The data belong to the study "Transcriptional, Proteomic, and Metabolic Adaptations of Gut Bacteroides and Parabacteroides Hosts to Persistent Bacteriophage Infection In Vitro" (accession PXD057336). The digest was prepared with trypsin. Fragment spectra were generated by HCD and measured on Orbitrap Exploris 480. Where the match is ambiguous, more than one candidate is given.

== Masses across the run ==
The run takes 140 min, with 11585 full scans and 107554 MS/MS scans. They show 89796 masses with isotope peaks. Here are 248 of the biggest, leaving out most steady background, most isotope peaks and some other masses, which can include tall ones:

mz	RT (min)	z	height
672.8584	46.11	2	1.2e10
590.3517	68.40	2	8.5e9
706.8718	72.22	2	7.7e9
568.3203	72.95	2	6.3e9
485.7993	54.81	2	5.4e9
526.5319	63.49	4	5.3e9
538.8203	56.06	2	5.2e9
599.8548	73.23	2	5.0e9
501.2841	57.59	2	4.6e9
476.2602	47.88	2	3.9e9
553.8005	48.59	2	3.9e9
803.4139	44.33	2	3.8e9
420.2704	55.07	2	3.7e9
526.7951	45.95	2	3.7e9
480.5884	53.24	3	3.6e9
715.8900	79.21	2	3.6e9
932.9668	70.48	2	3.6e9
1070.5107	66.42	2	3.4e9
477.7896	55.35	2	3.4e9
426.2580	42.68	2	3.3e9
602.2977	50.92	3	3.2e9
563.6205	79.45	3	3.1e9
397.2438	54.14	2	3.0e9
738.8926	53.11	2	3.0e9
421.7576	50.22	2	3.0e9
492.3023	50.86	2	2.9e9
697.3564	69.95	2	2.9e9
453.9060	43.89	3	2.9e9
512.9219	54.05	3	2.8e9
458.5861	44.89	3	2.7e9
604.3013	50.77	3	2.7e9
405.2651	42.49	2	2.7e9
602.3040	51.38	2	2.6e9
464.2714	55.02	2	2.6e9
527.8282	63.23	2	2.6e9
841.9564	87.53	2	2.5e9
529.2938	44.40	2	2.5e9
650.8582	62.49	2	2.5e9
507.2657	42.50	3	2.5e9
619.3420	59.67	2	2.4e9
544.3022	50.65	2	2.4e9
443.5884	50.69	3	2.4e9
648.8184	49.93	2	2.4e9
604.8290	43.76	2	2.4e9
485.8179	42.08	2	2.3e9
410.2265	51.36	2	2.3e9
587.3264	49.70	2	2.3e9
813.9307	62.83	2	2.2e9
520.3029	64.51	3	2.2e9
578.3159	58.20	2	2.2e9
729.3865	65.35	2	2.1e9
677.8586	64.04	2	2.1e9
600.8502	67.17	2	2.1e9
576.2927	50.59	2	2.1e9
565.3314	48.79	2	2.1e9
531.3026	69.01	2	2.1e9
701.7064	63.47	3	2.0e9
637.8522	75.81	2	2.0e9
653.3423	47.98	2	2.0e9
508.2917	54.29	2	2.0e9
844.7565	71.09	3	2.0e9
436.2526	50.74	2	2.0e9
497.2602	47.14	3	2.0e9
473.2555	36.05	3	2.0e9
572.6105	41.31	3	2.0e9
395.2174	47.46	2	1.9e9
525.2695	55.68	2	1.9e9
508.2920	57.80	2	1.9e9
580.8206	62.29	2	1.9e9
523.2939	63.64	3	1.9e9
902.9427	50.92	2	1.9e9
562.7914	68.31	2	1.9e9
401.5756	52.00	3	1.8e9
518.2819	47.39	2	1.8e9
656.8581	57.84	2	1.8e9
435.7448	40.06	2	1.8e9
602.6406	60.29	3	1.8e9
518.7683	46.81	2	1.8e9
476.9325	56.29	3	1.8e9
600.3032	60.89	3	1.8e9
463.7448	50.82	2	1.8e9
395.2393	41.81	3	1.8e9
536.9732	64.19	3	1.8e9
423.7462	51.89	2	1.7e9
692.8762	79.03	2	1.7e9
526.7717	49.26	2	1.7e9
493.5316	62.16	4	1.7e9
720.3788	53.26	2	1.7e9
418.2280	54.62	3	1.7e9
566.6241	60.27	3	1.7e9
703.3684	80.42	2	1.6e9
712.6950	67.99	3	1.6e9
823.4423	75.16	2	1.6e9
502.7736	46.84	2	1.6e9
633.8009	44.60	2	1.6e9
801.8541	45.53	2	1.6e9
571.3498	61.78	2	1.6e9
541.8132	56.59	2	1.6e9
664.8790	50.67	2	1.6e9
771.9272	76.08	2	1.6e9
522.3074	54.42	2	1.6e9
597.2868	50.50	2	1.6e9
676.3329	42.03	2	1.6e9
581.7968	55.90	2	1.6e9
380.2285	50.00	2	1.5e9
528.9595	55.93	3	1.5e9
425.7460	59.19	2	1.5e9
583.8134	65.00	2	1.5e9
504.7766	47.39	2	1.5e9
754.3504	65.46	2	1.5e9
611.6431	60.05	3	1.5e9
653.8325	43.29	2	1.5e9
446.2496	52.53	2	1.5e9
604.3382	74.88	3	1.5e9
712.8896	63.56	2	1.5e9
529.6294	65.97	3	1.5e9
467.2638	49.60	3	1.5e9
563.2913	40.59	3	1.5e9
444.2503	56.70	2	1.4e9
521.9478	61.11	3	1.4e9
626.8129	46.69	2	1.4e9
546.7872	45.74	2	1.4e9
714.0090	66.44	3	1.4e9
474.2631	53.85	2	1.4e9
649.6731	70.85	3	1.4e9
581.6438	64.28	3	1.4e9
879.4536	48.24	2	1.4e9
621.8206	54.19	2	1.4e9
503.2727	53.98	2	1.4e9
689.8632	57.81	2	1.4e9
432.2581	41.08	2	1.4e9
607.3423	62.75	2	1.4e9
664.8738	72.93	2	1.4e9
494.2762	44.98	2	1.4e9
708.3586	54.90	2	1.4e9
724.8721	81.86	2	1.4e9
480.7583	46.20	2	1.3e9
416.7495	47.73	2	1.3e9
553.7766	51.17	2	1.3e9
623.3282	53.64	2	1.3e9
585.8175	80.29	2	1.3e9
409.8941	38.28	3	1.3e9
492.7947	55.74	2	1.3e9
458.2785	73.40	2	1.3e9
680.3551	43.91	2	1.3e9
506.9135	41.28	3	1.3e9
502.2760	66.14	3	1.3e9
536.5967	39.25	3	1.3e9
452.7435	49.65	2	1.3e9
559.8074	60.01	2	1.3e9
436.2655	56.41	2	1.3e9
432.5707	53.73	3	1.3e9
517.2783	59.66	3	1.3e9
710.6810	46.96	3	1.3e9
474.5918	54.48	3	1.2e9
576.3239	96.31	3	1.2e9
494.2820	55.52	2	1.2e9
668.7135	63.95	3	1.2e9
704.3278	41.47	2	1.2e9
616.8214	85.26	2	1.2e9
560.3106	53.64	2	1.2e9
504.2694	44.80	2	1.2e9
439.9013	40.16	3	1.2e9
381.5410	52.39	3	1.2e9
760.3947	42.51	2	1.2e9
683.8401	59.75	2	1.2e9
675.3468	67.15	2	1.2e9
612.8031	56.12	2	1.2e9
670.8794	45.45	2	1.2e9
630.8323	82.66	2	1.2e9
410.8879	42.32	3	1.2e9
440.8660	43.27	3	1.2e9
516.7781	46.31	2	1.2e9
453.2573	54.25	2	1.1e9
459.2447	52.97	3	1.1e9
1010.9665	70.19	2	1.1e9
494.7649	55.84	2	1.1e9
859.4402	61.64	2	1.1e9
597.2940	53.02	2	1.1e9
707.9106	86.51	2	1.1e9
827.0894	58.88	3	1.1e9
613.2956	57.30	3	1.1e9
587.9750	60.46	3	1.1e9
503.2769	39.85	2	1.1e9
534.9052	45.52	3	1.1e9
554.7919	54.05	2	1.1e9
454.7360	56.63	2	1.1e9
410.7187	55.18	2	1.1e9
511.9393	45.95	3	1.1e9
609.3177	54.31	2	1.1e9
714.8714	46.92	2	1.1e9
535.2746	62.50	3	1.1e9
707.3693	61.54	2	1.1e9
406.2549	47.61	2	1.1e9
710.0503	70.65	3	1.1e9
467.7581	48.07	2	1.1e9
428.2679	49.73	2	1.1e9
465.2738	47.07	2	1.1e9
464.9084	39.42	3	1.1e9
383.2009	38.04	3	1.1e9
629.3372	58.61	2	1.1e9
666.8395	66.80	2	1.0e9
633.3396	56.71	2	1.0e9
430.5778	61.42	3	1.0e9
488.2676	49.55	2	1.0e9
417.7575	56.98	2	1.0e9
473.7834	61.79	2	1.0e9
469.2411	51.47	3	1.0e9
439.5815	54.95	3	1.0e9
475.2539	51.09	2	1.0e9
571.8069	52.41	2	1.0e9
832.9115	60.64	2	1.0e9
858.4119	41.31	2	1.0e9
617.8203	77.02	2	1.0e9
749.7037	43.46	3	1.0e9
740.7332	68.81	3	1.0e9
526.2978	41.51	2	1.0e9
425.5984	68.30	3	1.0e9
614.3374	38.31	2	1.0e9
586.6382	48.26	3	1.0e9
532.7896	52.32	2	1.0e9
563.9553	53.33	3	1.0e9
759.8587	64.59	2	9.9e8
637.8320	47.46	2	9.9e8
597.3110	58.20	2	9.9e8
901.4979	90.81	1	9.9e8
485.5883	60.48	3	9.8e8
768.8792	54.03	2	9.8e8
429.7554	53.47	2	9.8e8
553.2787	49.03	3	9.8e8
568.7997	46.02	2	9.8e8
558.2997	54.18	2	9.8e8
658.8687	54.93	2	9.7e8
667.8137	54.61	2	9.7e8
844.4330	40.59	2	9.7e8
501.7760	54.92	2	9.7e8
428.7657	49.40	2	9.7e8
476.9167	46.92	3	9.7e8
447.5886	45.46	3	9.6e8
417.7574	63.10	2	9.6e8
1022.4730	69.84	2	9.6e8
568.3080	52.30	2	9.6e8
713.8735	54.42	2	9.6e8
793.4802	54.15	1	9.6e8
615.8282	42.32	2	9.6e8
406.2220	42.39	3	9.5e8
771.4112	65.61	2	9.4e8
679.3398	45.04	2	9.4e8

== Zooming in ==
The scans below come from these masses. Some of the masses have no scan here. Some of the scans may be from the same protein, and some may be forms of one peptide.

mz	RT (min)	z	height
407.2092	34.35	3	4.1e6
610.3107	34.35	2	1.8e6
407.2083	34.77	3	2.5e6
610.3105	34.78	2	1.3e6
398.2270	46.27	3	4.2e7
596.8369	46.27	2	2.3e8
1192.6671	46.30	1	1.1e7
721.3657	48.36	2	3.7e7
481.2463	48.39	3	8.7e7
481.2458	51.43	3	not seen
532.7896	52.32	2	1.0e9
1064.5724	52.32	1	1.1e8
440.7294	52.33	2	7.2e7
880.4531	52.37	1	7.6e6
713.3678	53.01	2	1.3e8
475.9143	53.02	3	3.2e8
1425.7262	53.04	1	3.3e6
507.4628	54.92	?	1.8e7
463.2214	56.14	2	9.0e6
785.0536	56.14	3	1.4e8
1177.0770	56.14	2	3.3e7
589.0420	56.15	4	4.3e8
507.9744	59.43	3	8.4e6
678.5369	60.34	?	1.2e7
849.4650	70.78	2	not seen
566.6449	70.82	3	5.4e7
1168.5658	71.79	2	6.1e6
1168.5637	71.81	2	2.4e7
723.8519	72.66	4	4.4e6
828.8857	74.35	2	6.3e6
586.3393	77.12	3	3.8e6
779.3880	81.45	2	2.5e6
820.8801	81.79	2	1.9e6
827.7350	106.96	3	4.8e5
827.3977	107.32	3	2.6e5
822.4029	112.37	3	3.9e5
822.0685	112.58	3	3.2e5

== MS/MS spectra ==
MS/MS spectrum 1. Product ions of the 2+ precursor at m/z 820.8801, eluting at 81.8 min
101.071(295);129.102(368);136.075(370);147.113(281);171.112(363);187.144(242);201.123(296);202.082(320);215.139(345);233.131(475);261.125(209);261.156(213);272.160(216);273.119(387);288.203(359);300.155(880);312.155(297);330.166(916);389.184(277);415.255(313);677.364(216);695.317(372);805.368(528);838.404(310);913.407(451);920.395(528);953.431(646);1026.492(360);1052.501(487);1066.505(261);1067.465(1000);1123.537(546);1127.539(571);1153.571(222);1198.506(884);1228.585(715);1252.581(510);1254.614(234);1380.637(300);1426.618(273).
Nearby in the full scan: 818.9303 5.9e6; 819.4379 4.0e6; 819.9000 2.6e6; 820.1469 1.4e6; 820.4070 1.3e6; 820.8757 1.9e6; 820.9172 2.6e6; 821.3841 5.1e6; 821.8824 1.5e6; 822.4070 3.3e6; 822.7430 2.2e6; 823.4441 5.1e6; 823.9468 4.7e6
Top candidate: ITDIMFDGTDEDLR [85%]; alternatively ITDIMFN[Deamidated]GTDEDLR [5%]
Another sequence also explains some of the peaks.
Peaks accounted for, assuming the first: 288.203 y2, 805.368 y7, 920.395 y8, 1067.465 y9, 1198.506 y10, 1426.618 y12, 215.139 b2, 330.166 b3, 312.155 b3-H2O, 187.144 a2

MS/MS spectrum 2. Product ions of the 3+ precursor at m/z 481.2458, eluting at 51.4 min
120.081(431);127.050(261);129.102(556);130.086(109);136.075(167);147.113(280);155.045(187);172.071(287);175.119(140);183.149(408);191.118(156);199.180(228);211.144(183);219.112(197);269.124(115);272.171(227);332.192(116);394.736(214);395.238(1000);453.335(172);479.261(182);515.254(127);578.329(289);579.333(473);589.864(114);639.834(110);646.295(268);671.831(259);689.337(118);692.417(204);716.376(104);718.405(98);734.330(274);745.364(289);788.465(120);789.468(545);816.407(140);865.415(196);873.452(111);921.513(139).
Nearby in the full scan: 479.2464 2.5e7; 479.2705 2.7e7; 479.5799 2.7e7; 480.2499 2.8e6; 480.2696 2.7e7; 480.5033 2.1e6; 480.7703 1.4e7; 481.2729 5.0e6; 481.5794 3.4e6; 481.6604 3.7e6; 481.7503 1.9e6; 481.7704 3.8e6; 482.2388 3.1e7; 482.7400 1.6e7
Top candidate: VGGAFHSPLM[Oxidation]NPAK [60%]
Peaks accounted for: 147.113 y1, 873.452 y8, 671.831 y13^2, 130.086 y1-NH3, 639.834 y13-CH4SO^2, 129.102 a2, 120.081 imm(F)
Probable co-eluting peptide: FAVMNPER (2+, m/z 482.24): 175.119 y1, 219.112 b2, 515.254 y4, 646.295 y5, 745.364 y6, 816.407 y7

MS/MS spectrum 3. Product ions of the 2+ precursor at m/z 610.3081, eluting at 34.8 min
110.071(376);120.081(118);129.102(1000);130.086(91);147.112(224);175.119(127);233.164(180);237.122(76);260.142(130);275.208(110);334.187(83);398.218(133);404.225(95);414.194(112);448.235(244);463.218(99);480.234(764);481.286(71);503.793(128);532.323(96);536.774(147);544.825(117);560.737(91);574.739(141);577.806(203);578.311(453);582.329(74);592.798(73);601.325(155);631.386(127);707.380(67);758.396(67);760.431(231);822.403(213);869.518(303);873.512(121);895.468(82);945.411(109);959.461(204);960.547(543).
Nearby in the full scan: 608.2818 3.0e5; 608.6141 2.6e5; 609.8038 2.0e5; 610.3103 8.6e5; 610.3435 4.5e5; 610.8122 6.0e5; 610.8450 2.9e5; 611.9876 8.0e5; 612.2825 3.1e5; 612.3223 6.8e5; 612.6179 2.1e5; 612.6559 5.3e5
Top candidate: FLHDEM[Oxidation]GVKK [99%]
Peaks accounted for: 147.112 y1, 275.208 y2, 707.380 y6, 822.403 y7, 959.461 y8, 480.234 y8^2, 536.774 y9^2, 398.218 b3, 945.411 b8, 129.102 y1-H2O, 130.086 y1-NH3, 895.468 y8-CH4SO, 448.235 y8-CH4SO^2, 233.164 a2, 578.311 prec-CH4SO^2, 110.071 imm(H), 120.081 imm(F)
Probable co-eluting peptide: MKSIEVKGTAR (2+, m/z 610.34): 175.119 y1, 260.142 b2, 404.225 y4, 532.323 y5, 631.386 y6, 760.431 y7, 873.512 y8, 960.547 y9

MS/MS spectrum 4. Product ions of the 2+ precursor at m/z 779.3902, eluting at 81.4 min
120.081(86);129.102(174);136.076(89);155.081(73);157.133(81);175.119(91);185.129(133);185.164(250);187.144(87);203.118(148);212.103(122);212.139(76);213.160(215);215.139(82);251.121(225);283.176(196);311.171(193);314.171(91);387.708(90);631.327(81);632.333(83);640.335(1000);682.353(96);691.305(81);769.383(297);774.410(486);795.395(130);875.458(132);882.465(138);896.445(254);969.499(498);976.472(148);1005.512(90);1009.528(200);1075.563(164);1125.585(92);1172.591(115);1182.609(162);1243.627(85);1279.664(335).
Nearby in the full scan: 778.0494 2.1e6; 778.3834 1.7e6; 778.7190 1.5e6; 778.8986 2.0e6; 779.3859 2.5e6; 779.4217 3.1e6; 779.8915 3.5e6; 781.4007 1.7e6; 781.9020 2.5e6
Top candidate: FMPGGVSLSTSAFTR [99%]
Peaks accounted for: 175.119 y1, 682.353 y6, 769.383 y7, 882.465 y8, 969.499 y9, 1125.585 y11, 1182.609 y12, 1279.664 y13, 640.335 y13^2, 631.327 y13-H2O^2, 251.121 a2, 155.081 internal PG, 212.103 internal PGG, 311.171 internal PGGV, 120.081 imm(F)

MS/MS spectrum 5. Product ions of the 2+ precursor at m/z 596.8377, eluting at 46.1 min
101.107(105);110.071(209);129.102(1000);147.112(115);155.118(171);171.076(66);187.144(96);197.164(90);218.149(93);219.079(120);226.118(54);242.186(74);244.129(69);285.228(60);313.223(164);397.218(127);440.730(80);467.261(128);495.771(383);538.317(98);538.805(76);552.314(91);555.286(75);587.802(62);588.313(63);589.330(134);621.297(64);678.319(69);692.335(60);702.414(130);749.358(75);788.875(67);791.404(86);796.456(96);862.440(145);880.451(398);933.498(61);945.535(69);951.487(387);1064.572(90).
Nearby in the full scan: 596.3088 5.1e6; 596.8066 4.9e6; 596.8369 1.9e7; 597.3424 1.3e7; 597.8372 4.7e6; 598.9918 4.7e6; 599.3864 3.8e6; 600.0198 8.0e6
Top candidate: KIAPEVSAHGIA [99%]
Peaks accounted for: 397.218 y4, 555.286 y6, 880.451 y9, 440.730 y9^2, 951.487 y10, 1064.572 y11, 242.186 b2, 313.223 b3, 796.456 b8, 467.261 b9^2, 495.771 b10^2, 552.314 b11^2, 862.440 y9-H2O, 101.107 a1, 285.228 a3, 621.297 internal PEVSAH, 110.071 imm(H)

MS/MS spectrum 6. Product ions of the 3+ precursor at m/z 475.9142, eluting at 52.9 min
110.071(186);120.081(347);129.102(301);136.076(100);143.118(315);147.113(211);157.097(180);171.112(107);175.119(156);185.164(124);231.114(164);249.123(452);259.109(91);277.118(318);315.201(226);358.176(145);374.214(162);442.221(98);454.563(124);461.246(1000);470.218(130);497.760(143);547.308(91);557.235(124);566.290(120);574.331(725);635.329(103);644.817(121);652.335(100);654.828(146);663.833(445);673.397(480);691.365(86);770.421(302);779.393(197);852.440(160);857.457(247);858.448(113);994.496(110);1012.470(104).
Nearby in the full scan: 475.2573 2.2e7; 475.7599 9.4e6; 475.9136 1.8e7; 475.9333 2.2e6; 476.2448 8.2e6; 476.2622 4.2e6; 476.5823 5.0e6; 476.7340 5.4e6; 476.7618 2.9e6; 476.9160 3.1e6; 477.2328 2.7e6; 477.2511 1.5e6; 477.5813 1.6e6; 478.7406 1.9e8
Top candidate: VGGAFHSPLMNPAK [99%]
Peaks accounted for: 147.113 y1, 315.201 y3, 770.421 y7, 857.457 y8, 497.760 y9^2, 663.833 y13^2, 157.097 b2, 654.828 y13-H2O^2, 129.102 a2, 110.071 imm(H), 120.081 imm(F)
Probable co-eluting peptide: EFVISAQR (2+, m/z 475.26): 175.119 y1, 277.118 b2, 374.214 y3, 461.246 y4, 574.331 y5, 673.397 y6

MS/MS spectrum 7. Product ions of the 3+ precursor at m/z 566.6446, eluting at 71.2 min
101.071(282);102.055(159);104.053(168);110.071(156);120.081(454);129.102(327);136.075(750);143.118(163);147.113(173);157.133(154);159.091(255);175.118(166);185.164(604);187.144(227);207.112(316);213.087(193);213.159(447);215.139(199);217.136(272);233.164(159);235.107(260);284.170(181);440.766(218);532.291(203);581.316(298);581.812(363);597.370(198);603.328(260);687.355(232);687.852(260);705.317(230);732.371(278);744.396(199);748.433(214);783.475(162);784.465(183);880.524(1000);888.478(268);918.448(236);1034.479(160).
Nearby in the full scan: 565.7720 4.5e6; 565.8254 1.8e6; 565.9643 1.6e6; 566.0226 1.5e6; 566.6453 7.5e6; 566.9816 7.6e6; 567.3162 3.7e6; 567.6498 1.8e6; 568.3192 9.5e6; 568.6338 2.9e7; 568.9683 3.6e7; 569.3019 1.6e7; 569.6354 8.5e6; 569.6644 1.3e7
Top candidate: YALENNLPSVTLVHK [99%]
Peaks accounted for: 147.113 y1, 284.170 y2, 597.370 y5, 783.475 y7, 880.524 y8, 440.766 y8^2, 235.107 b2, 705.317 b6, 129.102 y1-H2O, 207.112 a2, 102.055 imm(E), 110.071 imm(H), 136.075 imm(Y)

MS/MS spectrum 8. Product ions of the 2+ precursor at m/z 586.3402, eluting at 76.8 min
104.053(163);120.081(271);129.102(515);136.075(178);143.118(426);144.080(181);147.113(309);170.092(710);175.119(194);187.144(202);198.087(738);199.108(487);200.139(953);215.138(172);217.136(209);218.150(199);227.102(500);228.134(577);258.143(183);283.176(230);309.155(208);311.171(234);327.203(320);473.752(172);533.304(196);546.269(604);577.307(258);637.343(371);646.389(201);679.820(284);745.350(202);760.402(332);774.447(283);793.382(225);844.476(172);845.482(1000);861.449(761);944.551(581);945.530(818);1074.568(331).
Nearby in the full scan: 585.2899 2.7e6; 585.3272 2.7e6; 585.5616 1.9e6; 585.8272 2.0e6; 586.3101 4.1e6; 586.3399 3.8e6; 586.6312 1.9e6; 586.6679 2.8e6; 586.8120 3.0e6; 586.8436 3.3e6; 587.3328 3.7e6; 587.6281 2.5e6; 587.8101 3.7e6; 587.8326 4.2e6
Top candidate: NLVAQLTASVR [99%]
Peaks accounted for: 175.119 y1, 533.304 y5, 646.389 y6, 774.447 y7, 845.482 y8, 944.551 y9, 228.134 b2, 327.203 b3, 200.139 a2, 258.143 internal ASV

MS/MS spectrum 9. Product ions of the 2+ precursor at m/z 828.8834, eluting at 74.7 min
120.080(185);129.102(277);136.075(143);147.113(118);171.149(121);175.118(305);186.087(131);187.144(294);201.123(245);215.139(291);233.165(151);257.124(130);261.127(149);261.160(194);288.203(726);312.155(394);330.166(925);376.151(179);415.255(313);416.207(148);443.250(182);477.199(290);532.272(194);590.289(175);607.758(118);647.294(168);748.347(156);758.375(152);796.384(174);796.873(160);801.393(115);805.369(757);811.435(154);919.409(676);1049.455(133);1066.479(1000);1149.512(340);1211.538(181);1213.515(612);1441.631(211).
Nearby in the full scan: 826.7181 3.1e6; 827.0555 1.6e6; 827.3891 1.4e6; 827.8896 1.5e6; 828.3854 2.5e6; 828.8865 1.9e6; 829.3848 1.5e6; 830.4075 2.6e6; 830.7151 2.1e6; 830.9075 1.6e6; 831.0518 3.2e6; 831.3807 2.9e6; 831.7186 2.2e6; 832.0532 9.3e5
Top candidate: ITDIM[Oxidation]FNGTDEDLR isolated at M+1 [90%]
Peaks accounted for: 175.118 y1, 288.203 y2, 532.272 y4, 647.294 y5, 748.347 y6, 805.369 y7, 919.409 y8, 1066.479 y9, 1213.515 y10, 1441.631 y12, 215.139 b2, 330.166 b3, 443.250 b4, 590.289 b5, 1049.455 y9-NH3, 1149.512 y10-CH4SO, 312.155 b3-H2O, 187.144 a2, 415.255 a4, 796.384 prec-CH4SO^2, 261.127 internal IM[Oxidation], 376.151 internal DIM[Oxidation], 477.199 internal TDIM[Oxidation], 120.080 imm(F)

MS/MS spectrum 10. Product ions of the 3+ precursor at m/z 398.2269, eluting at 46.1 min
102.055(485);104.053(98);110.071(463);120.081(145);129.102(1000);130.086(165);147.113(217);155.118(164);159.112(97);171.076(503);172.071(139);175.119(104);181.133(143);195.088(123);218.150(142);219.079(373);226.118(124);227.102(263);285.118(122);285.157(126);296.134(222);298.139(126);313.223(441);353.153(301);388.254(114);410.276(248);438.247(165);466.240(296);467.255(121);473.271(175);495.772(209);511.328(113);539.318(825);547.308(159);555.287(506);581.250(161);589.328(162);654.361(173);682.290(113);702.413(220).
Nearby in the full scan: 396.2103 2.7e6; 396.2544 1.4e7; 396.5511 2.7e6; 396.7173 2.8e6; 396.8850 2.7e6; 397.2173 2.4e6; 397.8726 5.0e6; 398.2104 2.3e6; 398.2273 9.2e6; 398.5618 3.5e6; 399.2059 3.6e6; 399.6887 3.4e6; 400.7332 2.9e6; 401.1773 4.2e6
Same neutral mass as scan 5, in a different charge state and at about the same time. Recurring here: scan 5's b3, b9^2, b10^2 and y6.
Top candidate: KIAPEVSAHGIA [99%]
Peaks accounted for: 555.287 y6, 654.361 y7, 313.223 b3, 410.276 b4, 539.318 b5, 467.255 b9^2, 495.772 b10^2, 296.134 internal SAH, 298.139 internal APE, 102.055 imm(E), 110.071 imm(H)

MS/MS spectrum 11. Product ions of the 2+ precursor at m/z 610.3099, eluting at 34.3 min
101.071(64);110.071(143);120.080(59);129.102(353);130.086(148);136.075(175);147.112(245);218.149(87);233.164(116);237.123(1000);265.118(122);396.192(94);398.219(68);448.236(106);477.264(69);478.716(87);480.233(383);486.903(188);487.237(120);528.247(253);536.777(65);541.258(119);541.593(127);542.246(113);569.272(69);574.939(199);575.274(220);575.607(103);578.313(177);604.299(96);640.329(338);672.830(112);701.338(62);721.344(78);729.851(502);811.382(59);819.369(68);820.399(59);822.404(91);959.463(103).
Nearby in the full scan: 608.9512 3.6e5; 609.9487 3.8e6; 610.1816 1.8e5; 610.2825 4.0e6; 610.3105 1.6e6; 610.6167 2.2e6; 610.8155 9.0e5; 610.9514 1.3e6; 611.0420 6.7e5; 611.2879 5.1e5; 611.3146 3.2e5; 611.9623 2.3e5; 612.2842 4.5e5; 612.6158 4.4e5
The same precursor as scan 3 and at about the same time. Recurring here: that scan's b3, y1, y7, y8, y8^2 and y9^2.
Top candidate: FLHDEM[Oxidation]GVKK [90%]
Peaks accounted for: 147.112 y1, 822.404 y7, 959.463 y8, 480.233 y8^2, 536.777 y9^2, 398.219 b3, 129.102 y1-H2O, 130.086 y1-NH3, 448.236 y8-CH4SO^2, 233.164 a2, 578.313 prec-CH4SO^2, 110.071 imm(H), 120.080 imm(F)

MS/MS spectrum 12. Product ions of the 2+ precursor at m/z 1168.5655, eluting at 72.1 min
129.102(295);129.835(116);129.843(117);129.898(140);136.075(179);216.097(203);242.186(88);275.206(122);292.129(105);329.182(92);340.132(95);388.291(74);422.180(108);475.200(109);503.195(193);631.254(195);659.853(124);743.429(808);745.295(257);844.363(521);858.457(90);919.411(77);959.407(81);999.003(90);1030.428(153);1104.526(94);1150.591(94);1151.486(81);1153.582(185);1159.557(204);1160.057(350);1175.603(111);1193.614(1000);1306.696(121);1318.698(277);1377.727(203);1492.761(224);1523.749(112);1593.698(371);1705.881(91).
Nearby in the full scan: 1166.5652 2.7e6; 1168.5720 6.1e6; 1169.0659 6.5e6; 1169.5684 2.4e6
Top candidate: C[Pyro-carbamidomethyl]PVYQNVDALPHTDPEEIKK [70%]
Peaks accounted for: 275.206 y2, 388.291 y3, 743.429 y6, 858.457 y7, 1193.614 y10, 1306.696 y11, 1377.727 y12, 1492.761 y13, 1705.881 y15, 999.003 y17^2, 340.132 b3, 503.195 b4, 631.254 b5, 745.295 b6, 844.363 b7, 1030.428 b9, 1593.698 b14, 129.102 y1-H2O, 1175.603 y10-H2O, 475.200 a4, 1159.557 prec-H2O^2, 1160.057 prec-NH3^2, 242.186 internal IK, 292.129 internal YQ, 136.075 imm(Y)

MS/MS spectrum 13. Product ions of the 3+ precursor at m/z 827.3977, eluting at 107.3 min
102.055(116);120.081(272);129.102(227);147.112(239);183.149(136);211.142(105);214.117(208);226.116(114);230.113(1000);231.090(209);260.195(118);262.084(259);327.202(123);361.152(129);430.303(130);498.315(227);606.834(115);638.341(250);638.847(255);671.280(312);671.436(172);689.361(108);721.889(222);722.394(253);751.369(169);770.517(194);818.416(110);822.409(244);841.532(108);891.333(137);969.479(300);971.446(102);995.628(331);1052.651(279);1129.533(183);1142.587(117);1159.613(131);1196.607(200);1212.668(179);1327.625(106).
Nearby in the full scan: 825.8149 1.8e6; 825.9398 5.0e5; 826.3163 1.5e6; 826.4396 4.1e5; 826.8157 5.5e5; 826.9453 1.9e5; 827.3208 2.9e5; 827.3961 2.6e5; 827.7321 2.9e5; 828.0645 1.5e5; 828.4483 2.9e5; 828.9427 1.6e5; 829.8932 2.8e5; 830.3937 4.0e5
Top candidate: NM[Oxidation]VADGATDFTEC[Carbamidomethyl]GPGAVLQGLIK [90%]
Peaks accounted for: 147.112 y1, 260.195 y2, 430.303 y4, 671.436 y6, 770.517 y7, 995.628 y10, 498.315 y10^2, 1052.651 y11, 1212.668 y12, 606.834 y12^2, 721.889 y14^2, 262.084 b2, 361.152 b3, 129.102 y1-H2O, 226.116 internal PGA, 230.113 internal GAT, 102.055 imm(E), 120.081 imm(F), 722.394 y14^2 isotope

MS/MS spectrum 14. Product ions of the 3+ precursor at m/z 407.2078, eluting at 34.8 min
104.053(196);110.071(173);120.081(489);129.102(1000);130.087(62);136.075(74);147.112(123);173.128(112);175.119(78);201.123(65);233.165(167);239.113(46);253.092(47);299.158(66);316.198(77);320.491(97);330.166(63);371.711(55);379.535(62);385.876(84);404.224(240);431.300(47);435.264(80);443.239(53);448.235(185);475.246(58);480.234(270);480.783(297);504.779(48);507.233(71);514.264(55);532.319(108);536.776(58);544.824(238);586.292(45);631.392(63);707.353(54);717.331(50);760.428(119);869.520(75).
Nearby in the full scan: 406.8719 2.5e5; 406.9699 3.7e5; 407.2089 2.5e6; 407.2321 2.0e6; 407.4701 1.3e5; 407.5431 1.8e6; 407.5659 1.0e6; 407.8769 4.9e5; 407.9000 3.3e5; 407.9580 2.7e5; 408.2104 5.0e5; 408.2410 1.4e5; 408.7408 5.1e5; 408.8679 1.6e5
Same neutral mass as scan 3, at another charge and at about the same time. Shared peaks include scan 3's y1, y8^2 and y9^2.
Top candidate: FLHDEM[Oxidation]GVKK [90%]
Peaks accounted for: 147.112 y1, 431.300 y4, 480.234 y8^2, 320.491 y8^3, 536.776 y9^2, 129.102 y1-H2O, 130.087 y1-NH3, 448.235 y8-CH4SO^2, 504.779 y9-CH4SO^2, 233.165 a2, 385.876 prec-CH4SO^3, 104.053 imm(M), 110.071 imm(H), 120.081 imm(F)
Probable co-eluting peptide: MKSIEVKGTAR (3+, m/z 407.23): 175.119 y1, 404.224 y4, 532.319 y5, 631.392 y6, 760.428 y7

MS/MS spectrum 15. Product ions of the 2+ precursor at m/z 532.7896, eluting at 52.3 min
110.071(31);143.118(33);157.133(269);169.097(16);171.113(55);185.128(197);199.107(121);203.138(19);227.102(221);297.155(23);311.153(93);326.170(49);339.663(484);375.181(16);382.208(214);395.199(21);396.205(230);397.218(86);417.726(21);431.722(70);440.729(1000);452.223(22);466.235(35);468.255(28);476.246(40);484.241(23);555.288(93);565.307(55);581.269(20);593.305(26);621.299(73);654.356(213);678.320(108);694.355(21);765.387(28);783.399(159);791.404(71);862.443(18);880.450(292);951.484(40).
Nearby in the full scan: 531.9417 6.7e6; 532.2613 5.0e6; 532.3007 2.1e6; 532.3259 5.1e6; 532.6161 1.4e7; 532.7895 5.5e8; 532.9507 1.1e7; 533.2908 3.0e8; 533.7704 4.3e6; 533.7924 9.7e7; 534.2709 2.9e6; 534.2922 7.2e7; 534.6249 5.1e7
Against scan 10, this peptide measures about 128.09 Da lighter. The peaks in common include scan 10's y6 and y7. Moved by the same mass, divided by the ion's charge: that scan's b3 to 185.128 (b2 here), b10^2 to 431.722 (b9^2 here).
Top candidate: IAPEVSAHGIA [99%]
Peaks accounted for: 203.138 y2, 397.218 y4, 468.255 y5, 555.288 y6, 654.356 y7, 783.399 y8, 880.450 y9, 440.729 y9^2, 951.484 y10, 476.246 y10^2, 185.128 b2, 862.443 b9, 431.722 b9^2, 765.387 y8-H2O, 157.133 a2, 143.118 internal GI-CO, 169.097 internal AP, 171.113 internal GI, 199.107 internal PE-CO, 227.102 internal PE, 326.170 internal PEV, 395.199 internal VSAH, 484.241 internal PEVSA, 621.299 internal PEVSAH, 110.071 imm(H)

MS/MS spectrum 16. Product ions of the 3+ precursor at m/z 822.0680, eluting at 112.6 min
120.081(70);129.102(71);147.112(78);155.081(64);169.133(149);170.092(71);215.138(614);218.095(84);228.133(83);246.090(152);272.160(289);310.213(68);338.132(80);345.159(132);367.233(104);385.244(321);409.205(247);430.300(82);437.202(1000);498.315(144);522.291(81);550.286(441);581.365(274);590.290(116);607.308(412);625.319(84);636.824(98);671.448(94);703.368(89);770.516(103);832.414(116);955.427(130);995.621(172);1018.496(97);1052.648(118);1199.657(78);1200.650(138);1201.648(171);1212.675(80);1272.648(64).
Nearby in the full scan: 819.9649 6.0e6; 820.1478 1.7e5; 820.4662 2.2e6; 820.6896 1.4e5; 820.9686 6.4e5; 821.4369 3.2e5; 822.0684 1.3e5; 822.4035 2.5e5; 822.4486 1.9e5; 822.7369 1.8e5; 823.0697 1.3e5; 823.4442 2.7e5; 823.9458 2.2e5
Against scan 13, this peptide measures about 15.99 Da lighter. The peaks in common include scan 13's y1, y4, y6, y7, y10, y10^2, y11 and y12. Moved by the same mass: scan 13's b2 to 246.090, b3 to 345.159.
Top candidate: NMVADGATDFTEC[Carbamidomethyl]GPGAVLQGLIK [90%]
Peaks accounted for: 147.112 y1, 430.300 y4, 671.448 y6, 770.516 y7, 995.621 y10, 498.315 y10^2, 1052.648 y11, 1212.675 y12, 246.090 b2, 345.159 b3, 129.102 y1-H2O, 218.095 a2, 120.081 imm(F)

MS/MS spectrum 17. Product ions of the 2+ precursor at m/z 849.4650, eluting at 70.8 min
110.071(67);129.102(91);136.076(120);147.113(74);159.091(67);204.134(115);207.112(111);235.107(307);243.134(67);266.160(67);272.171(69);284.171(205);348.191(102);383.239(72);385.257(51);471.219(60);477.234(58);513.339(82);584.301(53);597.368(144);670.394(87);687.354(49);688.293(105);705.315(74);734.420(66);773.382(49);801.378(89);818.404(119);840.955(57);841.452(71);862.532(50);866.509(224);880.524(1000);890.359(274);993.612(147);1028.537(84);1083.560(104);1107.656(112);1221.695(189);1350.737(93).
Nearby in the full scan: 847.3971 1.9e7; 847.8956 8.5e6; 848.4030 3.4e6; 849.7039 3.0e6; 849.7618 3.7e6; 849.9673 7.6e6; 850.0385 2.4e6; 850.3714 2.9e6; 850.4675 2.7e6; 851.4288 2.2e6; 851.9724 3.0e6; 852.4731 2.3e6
The same neutral mass as scan 7, in a different charge state and at about the same time. Shared peaks include that scan's b2, b6, y1, y2, y5 and y8.
Top candidate: YALENNLPSVTLVHK [99%]
Peaks accounted for: 147.113 y1, 284.171 y2, 383.239 y3, 597.368 y5, 880.524 y8, 993.612 y9, 1107.656 y10, 1221.695 y11, 1350.737 y12, 235.107 b2, 348.191 b3, 477.234 b4, 705.315 b6, 818.404 b7, 129.102 y1-H2O, 266.160 y2-H2O, 688.293 b6-NH3, 801.378 b7-NH3, 207.112 a2, 840.955 prec-NH3^2, 243.134 internal LE, 471.219 internal LENN, 110.071 imm(H), 136.076 imm(Y), 841.452 prec-NH3^2 isotope

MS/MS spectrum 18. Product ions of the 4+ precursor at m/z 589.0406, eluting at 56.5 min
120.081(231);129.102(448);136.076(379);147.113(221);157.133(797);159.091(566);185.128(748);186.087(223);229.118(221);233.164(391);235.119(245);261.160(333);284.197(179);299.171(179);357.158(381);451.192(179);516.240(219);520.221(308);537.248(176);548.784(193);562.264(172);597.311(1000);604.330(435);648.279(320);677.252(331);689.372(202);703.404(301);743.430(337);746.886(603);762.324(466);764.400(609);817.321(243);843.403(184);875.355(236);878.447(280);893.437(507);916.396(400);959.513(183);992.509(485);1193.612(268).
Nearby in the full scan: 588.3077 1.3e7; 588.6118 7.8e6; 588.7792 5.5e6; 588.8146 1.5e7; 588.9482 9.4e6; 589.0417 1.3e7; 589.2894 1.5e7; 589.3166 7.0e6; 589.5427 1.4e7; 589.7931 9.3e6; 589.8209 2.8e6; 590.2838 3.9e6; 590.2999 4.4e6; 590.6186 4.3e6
Top candidate: C[Carbamidomethyl]PVYQNVDALPHTDPEEIKK [99%]
Peaks accounted for: 147.113 y1, 743.430 y6, 959.513 y8, 548.784 y9^2, 1193.612 y10, 597.311 y10^2, 689.372 y12^2, 746.886 y13^2, 357.158 b3, 520.221 b4, 648.279 b5, 762.324 b6, 129.102 y1-H2O, 451.192 internal PHTD, 136.076 imm(Y)
Probable co-eluting peptide: AIVEGINM[Oxidation]VSK (2+, m/z 588.82): 185.128 b2, 284.197 b3, 764.400 y7, 893.437 y8, 992.509 y9

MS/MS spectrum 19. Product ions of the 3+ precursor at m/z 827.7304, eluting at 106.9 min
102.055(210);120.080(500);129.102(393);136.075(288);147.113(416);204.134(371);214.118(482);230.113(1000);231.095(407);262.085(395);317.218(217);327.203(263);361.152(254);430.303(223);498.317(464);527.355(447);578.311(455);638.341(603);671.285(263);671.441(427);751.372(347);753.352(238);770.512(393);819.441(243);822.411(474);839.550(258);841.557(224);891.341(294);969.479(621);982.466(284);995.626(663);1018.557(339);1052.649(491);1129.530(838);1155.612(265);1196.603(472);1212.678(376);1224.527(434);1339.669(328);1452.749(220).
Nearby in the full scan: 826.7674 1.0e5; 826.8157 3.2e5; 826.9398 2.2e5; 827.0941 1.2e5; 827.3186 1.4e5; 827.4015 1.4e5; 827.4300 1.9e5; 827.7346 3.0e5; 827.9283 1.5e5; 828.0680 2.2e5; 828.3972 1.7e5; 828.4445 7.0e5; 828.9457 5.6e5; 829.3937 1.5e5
Top candidate: NM[Oxidation]VADGATDFTEC[Carbamidomethyl]GPGAVLQGLIK isolated at M+1 [90%]
Peaks accounted for: 147.113 y1, 430.303 y4, 671.441 y6, 770.512 y7, 841.557 y8, 995.626 y10, 498.317 y10^2, 1052.649 y11, 1212.678 y12, 262.085 b2, 361.152 b3, 891.341 b9, 129.102 y1-H2O, 230.113 internal GAT, 102.055 imm(E), 120.080 imm(F)

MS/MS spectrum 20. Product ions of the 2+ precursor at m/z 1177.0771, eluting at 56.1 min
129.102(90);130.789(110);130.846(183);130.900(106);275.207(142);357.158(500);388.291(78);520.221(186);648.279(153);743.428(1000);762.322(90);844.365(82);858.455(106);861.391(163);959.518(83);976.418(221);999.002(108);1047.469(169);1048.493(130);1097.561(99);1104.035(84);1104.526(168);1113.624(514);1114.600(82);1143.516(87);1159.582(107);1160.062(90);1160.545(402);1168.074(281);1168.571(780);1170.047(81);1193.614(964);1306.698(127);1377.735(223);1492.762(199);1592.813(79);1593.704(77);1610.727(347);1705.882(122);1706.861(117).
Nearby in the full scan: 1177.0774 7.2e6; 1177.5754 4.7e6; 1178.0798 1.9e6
The same neutral mass as scan 18, in a different charge state and at about the same time. Shared peaks include that scan's b3, b4, b5, b6, y6 and y10.
Top candidate: C[Carbamidomethyl]PVYQNVDALPHTDPEEIKK [99%]
Peaks accounted for: 275.207 y2, 388.291 y3, 743.428 y6, 858.455 y7, 1193.614 y10, 1306.698 y11, 1377.735 y12, 1492.762 y13, 1705.882 y15, 999.002 y17^2, 357.158 b3, 520.221 b4, 648.279 b5, 762.322 b6, 861.391 b7, 976.418 b8, 1160.545 b10, 1610.727 b14, 129.102 y1-H2O, 844.365 b7-NH3, 1143.516 b10-NH3, 1593.704 b14-NH3, 1168.074 prec-H2O^2, 1168.571 prec-NH3^2

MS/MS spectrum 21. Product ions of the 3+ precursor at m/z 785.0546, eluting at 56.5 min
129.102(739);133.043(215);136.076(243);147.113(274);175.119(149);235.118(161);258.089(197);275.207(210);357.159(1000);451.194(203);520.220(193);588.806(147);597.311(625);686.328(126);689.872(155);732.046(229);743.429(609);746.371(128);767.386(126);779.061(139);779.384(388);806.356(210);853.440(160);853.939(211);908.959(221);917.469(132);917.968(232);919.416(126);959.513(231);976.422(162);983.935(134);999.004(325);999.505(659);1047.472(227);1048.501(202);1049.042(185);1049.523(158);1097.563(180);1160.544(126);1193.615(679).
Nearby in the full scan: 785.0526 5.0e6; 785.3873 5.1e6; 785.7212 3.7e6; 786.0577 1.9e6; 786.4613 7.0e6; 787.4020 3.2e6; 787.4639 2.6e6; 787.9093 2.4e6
Same neutral mass as scan 20, at another charge and at about the same time. Recurring here: that scan's b3, b4, b8, b10, y2, y6, y10 and y17^2.
Top candidate: C[Carbamidomethyl]PVYQNVDALPHTDPEEIKK [99%]
Peaks accounted for: 147.113 y1, 275.207 y2, 743.429 y6, 1193.615 y10, 597.311 y10^2, 853.440 y15^2, 917.469 y16^2, 999.004 y17^2, 258.089 b2, 357.159 b3, 520.220 b4, 976.422 b8, 1160.544 b10, 129.102 y1-H2O, 908.959 y16-NH3^2, 133.043 a1, 779.384 prec-NH3^3, 235.118 internal PH, 451.194 internal PHTD, 136.076 imm(Y), 853.939 y15^2 isotope, 917.968 y16^2 isotope, 999.505 y17^2 isotope

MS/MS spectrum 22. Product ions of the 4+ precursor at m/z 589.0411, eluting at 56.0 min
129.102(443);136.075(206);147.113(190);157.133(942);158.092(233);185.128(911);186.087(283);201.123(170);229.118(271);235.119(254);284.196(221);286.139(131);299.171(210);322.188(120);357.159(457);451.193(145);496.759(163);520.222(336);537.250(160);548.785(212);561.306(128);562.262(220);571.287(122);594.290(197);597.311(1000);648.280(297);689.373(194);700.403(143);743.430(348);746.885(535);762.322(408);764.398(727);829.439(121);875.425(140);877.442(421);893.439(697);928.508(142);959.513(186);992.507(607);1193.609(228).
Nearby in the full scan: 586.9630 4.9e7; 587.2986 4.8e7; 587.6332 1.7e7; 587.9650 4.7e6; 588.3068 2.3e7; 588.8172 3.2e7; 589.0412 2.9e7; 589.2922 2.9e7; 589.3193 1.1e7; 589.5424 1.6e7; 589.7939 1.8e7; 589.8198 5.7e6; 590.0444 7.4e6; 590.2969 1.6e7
The same precursor as scan 18 and at about the same time. Shared peaks include scan 18's b6, y1, y6, y9^2, y10, y10^2, y12^2 and y13^2.
Top candidate: C[Carbamidomethyl]PVYQNVDALPHTDPEEIKK [99%]
Peaks accounted for: 147.113 y1, 743.430 y6, 548.785 y9^2, 1193.609 y10, 597.311 y10^2, 689.373 y12^2, 746.885 y13^2, 357.159 b3, 520.222 b4, 648.280 b5, 762.322 b6, 129.102 y1-H2O, 286.139 internal VDA, 451.193 internal PHTD, 136.075 imm(Y)
Probable co-eluting peptide: AIVEGINM[Oxidation]VSK (2+, m/z 588.82): 185.128 b2, 284.196 b3, 594.290 y5, 764.398 y7, 893.439 y8, 992.507 y9

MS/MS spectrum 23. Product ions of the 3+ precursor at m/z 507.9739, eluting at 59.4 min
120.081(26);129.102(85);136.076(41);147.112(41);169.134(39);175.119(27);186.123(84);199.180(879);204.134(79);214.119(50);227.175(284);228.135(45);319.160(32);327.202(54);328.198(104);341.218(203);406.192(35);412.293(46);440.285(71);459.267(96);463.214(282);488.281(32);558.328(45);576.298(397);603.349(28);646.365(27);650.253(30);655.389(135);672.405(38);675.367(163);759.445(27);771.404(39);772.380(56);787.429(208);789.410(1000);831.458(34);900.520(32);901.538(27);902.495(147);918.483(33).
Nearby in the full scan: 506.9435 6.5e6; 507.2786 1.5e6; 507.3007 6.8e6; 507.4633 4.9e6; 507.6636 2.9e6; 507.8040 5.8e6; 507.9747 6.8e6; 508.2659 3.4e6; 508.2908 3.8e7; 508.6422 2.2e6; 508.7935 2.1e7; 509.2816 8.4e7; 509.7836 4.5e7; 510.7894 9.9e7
Top candidate: VGIKGPLTTPVGGGIR [90%]
Peaks accounted for: 175.119 y1, 459.267 y5, 655.389 y7, 328.198 y7^2, 129.102 a2
Probable co-eluting peptide: IINVLGSDGK (2+, m/z 508.29): 147.112 y1, 204.134 y2, 227.175 b2, 319.160 y3, 341.218 b3, 406.192 y4, 440.285 b4, 463.214 y5, 576.298 y6, 675.367 y7, 789.410 y8, 902.495 y9

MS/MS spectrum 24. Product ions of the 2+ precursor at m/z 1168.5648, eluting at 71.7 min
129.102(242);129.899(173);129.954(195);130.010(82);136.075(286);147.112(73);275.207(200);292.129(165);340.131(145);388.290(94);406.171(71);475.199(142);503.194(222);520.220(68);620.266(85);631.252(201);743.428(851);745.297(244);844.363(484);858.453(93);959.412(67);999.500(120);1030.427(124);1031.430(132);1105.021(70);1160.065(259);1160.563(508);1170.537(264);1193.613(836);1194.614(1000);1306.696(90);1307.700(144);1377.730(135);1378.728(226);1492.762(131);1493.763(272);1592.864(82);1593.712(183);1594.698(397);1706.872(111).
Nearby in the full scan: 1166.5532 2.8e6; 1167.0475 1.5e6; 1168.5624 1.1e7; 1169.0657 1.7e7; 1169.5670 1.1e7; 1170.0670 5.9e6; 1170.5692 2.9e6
Compared with scan 18, the neutral mass is about 17.02 Da lighter. Shared peaks include that scan's y1, y6 and y10. Moved by the same mass: that scan's b3 to 340.131, b4 to 503.194, b5 to 631.252, b6 to 745.297.
Top candidate: C[Pyro-carbamidomethyl]PVYQNVDALPHTDPEEIKK [70%]
Peaks accounted for: 147.112 y1, 275.207 y2, 388.290 y3, 743.428 y6, 858.453 y7, 1193.613 y10, 1306.696 y11, 1377.730 y12, 1492.762 y13, 340.131 b3, 503.194 b4, 631.252 b5, 745.297 b6, 844.363 b7, 1030.427 b9, 129.102 y1-H2O, 475.199 a4, 292.129 internal YQ, 406.171 internal YQN, 136.075 imm(Y), 1031.430 b9 isotope, 1194.614 y10 isotope, 1307.700 y11 isotope, 1378.728 y12 isotope

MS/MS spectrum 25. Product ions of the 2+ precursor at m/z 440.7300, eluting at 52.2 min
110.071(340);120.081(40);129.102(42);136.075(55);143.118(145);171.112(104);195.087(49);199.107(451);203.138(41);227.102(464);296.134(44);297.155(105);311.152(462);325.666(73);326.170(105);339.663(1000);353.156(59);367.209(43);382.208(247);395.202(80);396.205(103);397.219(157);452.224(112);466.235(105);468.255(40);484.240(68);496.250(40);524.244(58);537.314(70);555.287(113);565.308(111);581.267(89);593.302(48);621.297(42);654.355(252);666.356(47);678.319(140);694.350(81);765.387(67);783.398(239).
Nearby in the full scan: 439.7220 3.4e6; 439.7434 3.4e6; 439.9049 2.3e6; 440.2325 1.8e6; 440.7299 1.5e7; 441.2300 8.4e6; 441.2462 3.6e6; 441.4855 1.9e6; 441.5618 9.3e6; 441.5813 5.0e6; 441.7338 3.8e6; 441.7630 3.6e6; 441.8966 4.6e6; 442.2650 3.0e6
Compared with scan 15, this peptide measures about 184.12 Da lighter. The two peak together, so the shorter may have broken off the longer in the ion source. Recurring here: scan 15's y2, y4, y5, y6, y7 and y8. Shifted by that mass, divided by the ion's charge: scan 15's b9 to 678.319 (b7 here), b9^2 to 339.663 (b7^2 here).
Top candidate: PEVSAHGIA [99%]
Peaks accounted for: 203.138 y2, 397.219 y4, 468.255 y5, 555.287 y6, 654.355 y7, 783.398 y8, 227.102 b2, 326.170 b3, 484.240 b5, 621.297 b6, 311.152 b6^2, 678.319 b7, 339.663 b7^2, 396.205 b8^2, 765.387 y8-H2O, 199.107 a2, 593.302 a6, 143.118 internal GI-CO, 171.112 internal GI, 195.087 internal HG, 296.134 internal SAH, 353.156 internal SAHG, 395.202 internal VSAH, 110.071 imm(H)

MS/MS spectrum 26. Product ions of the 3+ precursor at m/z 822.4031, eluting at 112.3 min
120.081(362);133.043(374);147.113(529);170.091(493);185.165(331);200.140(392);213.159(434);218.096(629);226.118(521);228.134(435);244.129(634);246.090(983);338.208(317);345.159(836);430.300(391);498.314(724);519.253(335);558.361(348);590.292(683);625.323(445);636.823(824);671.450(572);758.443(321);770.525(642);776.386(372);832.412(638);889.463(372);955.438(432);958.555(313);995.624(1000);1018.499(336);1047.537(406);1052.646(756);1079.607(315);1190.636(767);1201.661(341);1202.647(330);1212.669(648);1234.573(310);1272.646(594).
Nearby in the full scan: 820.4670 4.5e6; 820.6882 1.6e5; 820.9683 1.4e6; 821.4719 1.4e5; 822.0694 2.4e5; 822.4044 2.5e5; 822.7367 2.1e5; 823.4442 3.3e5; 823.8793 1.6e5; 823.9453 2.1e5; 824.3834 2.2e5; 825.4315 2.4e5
Top candidate: NMVADGATDFTEC[Carbamidomethyl]GPGAVLQGLIK isolated at M+1 [90%]
Peaks accounted for: 147.113 y1, 430.300 y4, 558.361 y5, 671.450 y6, 770.525 y7, 995.624 y10, 498.314 y10^2, 1052.646 y11, 1212.669 y12, 246.090 b2, 345.159 b3, 218.096 a2, 185.165 internal VL-CO, 213.159 internal VL, 226.118 internal PGA, 228.134 internal GAV, 120.081 imm(F), 133.043 imm(C(cam))

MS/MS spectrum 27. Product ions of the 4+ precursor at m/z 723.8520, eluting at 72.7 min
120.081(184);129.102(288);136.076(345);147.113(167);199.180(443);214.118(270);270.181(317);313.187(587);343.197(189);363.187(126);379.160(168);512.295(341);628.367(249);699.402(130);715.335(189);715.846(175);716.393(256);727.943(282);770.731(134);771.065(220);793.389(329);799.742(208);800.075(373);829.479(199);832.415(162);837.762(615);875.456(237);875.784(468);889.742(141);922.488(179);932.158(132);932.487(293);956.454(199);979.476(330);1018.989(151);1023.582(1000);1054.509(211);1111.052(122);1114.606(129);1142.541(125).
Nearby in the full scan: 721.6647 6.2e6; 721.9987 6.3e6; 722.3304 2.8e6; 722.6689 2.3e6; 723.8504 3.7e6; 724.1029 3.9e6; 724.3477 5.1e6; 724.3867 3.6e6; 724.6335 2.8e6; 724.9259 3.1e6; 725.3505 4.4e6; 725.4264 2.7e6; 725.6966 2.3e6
Top candidate: unassigned

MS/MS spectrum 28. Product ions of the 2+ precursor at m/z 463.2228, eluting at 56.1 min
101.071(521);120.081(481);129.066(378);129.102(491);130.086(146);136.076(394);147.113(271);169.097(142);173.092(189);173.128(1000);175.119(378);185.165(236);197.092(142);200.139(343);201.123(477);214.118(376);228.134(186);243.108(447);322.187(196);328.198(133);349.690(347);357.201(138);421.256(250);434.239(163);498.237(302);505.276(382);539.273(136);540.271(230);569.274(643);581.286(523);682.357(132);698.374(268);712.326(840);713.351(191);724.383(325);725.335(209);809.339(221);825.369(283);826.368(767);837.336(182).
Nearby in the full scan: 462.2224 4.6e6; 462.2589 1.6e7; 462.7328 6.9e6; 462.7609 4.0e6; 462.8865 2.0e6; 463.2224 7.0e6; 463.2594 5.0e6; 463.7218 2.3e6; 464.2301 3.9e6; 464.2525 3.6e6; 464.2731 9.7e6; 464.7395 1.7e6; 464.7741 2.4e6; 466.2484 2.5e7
Top candidate: VNMC[Carbamidomethyl]VFR [98%]
Peaks accounted for: 175.119 y1, 322.187 y2, 421.256 y3, 581.286 y4, 712.326 y5, 826.368 y6, 214.118 b2, 809.339 y6-NH3, 197.092 b2-NH3, 120.081 imm(F)

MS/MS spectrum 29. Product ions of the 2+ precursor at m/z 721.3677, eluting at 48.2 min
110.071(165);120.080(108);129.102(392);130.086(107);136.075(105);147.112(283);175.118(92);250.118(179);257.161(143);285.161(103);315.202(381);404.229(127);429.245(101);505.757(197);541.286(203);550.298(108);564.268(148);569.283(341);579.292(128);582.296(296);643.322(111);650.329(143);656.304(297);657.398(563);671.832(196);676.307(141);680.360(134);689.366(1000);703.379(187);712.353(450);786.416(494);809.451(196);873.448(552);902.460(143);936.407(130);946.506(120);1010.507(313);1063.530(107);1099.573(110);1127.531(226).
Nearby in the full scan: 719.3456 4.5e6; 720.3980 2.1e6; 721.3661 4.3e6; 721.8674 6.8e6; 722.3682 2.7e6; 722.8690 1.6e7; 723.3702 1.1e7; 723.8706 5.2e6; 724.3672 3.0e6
Compared with scan 6, the neutral mass is about 16.00 Da heavier. The peaks in common include that scan's y1 and y3. Moved by the same mass, divided by the ion's charge: scan 6's y7 to 786.416, y8 to 873.448, y9^2 to 505.757, y13^2 to 671.832.
Top candidate: VGGAFHSPLM[Oxidation]NPAK [99%]
Peaks accounted for: 147.112 y1, 315.202 y3, 429.245 y4, 689.366 y6, 786.416 y7, 873.448 y8, 1010.507 y9, 505.757 y9^2, 579.292 y10^2, 643.322 y12^2, 671.832 y13^2, 569.283 b6, 1127.531 b11, 564.268 b11^2, 130.086 y1-NH3, 809.451 y8-CH4SO, 946.506 y9-CH4SO, 1063.530 b11-CH4SO, 129.102 a2, 541.286 a6, 110.071 imm(H), 120.080 imm(F)

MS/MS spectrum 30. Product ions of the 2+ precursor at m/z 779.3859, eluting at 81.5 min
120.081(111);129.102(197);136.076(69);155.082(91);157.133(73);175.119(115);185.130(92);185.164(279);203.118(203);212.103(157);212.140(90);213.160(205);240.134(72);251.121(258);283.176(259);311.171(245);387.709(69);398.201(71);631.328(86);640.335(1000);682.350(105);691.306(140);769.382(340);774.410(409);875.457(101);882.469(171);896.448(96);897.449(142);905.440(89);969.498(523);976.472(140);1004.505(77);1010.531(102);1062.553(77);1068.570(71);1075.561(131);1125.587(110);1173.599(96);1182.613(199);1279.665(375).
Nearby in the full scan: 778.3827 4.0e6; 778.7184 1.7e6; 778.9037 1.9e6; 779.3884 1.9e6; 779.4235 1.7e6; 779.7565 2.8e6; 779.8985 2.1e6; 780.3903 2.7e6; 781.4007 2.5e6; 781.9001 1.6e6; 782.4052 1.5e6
Same precursor as scan 4 and at about the same time. Recurring here: scan 4's y6, y7, y8, y9, y11, y12, y13 and y13^2.
Top candidate: FMPGGVSLSTSAFTR [99%]
Peaks accounted for: 175.119 y1, 682.350 y6, 769.382 y7, 882.469 y8, 969.498 y9, 1068.570 y10, 1125.587 y11, 1182.613 y12, 1279.665 y13, 640.335 y13^2, 631.328 y13-H2O^2, 251.121 a2, 155.082 internal PG, 212.103 internal PGG, 311.171 internal PGGV, 398.201 internal PGGVS, 120.081 imm(F)

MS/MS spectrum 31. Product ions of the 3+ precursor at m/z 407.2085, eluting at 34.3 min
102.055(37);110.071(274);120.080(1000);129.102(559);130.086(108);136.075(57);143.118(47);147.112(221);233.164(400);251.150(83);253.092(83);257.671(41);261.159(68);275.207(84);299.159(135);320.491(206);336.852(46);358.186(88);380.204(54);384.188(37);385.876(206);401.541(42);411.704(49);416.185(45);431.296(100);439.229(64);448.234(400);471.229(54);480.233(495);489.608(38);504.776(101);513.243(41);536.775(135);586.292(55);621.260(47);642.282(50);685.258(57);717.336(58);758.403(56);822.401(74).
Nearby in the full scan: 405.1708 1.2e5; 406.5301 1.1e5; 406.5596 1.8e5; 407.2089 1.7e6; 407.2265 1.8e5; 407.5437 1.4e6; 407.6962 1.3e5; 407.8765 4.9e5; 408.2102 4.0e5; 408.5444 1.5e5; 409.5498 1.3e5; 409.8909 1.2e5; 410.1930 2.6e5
The same neutral mass as scan 11, at another charge and at about the same time. Shared peaks include that scan's y1, y7, y8^2 and y9^2.
Top candidate: FLHDEM[Oxidation]GVKK [99%]
Peaks accounted for: 147.112 y1, 275.207 y2, 431.296 y4, 822.401 y7, 411.704 y7^2, 480.233 y8^2, 320.491 y8^3, 536.775 y9^2, 358.186 y9^3, 261.159 b2, 513.243 b4, 642.282 b5, 129.102 y1-H2O, 130.086 y1-NH3, 758.403 y7-CH4SO, 448.234 y8-CH4SO^2, 471.229 y8-H2O^2, 504.776 y9-CH4SO^2, 380.204 b3-H2O, 233.164 a2, 385.876 prec-CH4SO^3, 251.150 internal LH, 253.092 internal HD, 102.055 imm(E), 110.071 imm(H), 120.080 imm(F)

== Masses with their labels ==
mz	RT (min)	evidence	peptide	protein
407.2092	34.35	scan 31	FLHDEM[Oxidation]GVKK	isocitrate dehydrogenase (NADP(+)) (A0A139KNW3)
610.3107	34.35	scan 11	FLHDEM[Oxidation]GVKK	isocitrate dehydrogenase (NADP(+)) (A0A139KNW3)
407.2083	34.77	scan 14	FLHDEM[Oxidation]GVKK	isocitrate dehydrogenase (NADP(+)) (A0A139KNW3)
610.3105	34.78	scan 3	FLHDEM[Oxidation]GVKK	isocitrate dehydrogenase (NADP(+)) (A0A139KNW3)
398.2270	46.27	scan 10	KIAPEVSAHGIA	Malonyl CoA-acyl carrier protein transacylase (A0A139KN53)
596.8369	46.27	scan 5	KIAPEVSAHGIA	Malonyl CoA-acyl carrier protein transacylase (A0A139KN53)
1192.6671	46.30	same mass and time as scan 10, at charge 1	KIAPEVSAHGIA	Malonyl CoA-acyl carrier protein transacylase (A0A139KN53)
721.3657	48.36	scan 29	VGGAFHSPLM[Oxidation]NPAK	Malonyl CoA-acyl carrier protein transacylase (A0A139KN53)
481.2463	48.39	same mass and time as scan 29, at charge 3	VGGAFHSPLM[Oxidation]NPAK	Malonyl CoA-acyl carrier protein transacylase (A0A139KN53)
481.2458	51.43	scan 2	VGGAFHSPLM[Oxidation]NPAK (uncertain)	Malonyl CoA-acyl carrier protein transacylase (A0A139KN53), if the peptide is right
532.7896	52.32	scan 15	IAPEVSAHGIA	Malonyl CoA-acyl carrier protein transacylase (A0A139KN53)
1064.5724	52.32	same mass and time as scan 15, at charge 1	IAPEVSAHGIA	Malonyl CoA-acyl carrier protein transacylase (A0A139KN53)
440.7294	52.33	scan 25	PEVSAHGIA	Malonyl CoA-acyl carrier protein transacylase (A0A139KN53)
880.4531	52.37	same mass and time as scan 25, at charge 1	PEVSAHGIA	Malonyl CoA-acyl carrier protein transacylase (A0A139KN53)
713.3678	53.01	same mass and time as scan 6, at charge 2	VGGAFHSPLMNPAK	Malonyl CoA-acyl carrier protein transacylase (A0A139KN53)
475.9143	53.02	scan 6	VGGAFHSPLMNPAK	Malonyl CoA-acyl carrier protein transacylase (A0A139KN53)
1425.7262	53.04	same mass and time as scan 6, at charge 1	VGGAFHSPLMNPAK	Malonyl CoA-acyl carrier protein transacylase (A0A139KN53)
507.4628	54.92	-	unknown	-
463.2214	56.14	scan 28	VNMC[Carbamidomethyl]VFR	isocitrate dehydrogenase (NADP(+)) (A0A139KNW3)
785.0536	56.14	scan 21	C[Carbamidomethyl]PVYQNVDALPHTDPEEIKK	Malonyl CoA-acyl carrier protein transacylase (A0A139KN53)
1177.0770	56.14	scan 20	C[Carbamidomethyl]PVYQNVDALPHTDPEEIKK	Malonyl CoA-acyl carrier protein transacylase (A0A139KN53)
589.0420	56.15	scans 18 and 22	C[Carbamidomethyl]PVYQNVDALPHTDPEEIKK	Malonyl CoA-acyl carrier protein transacylase (A0A139KN53)
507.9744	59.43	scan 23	VGIKGPLTTPVGGGIR	isocitrate dehydrogenase (NADP(+)) (A0A139KNW3)
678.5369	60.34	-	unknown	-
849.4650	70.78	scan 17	YALENNLPSVTLVHK	isocitrate dehydrogenase (NADP(+)) (A0A139KNW3)
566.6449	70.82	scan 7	YALENNLPSVTLVHK	isocitrate dehydrogenase (NADP(+)) (A0A139KNW3)
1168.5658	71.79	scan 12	C[Pyro-carbamidomethyl]PVYQNVDALPHTDPEEIKK (uncertain)	Malonyl CoA-acyl carrier protein transacylase (A0A139KN53), if the peptide is right
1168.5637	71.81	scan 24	C[Pyro-carbamidomethyl]PVYQNVDALPHTDPEEIKK (uncertain)	Malonyl CoA-acyl carrier protein transacylase (A0A139KN53), if the peptide is right
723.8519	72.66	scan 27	unknown	-
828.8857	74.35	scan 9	ITDIM[Oxidation]FNGTDEDLR isolated at M+1	Malonyl CoA-acyl carrier protein transacylase (A0A139KN53)
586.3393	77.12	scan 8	NLVAQLTASVR	Malonyl CoA-acyl carrier protein transacylase (A0A139KN53)
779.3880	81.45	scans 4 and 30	FMPGGVSLSTSAFTR	isocitrate dehydrogenase (NADP(+)) (A0A139KNW3)
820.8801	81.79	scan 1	ITDIMFDGTDEDLR	Malonyl CoA-acyl carrier protein transacylase (A0A139KN53) (or a close relative)
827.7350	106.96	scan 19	NM[Oxidation]VADGATDFTEC[Carbamidomethyl]GPGAVLQGLIK isolated at M+1	Malonyl CoA-acyl carrier protein transacylase (A0A139KN53)
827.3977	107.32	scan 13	NM[Oxidation]VADGATDFTEC[Carbamidomethyl]GPGAVLQGLIK	Malonyl CoA-acyl carrier protein transacylase (A0A139KN53)
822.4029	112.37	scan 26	NMVADGATDFTEC[Carbamidomethyl]GPGAVLQGLIK isolated at M+1	Malonyl CoA-acyl carrier protein transacylase (A0A139KN53)
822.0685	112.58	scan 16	NMVADGATDFTEC[Carbamidomethyl]GPGAVLQGLIK	Malonyl CoA-acyl carrier protein transacylase (A0A139KN53)

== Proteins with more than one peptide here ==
- Scans 1, 5, 6, 8, 9, 10, 13, 15, 16, 18, 19, 20, 21, 22, 25, 26 and 29: 9 peptides of Malonyl CoA-acyl carrier protein transacylase (HMPREF2531_05406, A0A139KN53, Bacteroides intestinalis). These scans cover residues 42-55, 193-206, 223-253 and 260-295 of its 295 residues. 1 of the peptides could also come from a close relative. Scans 2, 12 and 24 may belong here too.
- Scans 3, 4, 7, 11, 14, 17, 23, 28, 30 and 31: 5 peptides of isocitrate dehydrogenase (NADP(+)) (HMPREF2531_05174, A0A139KNW3, Bacteroides intestinalis). These scans cover residues 77-92, 127-133, 158-167, 196-210 and 365-379 of its 387 residues.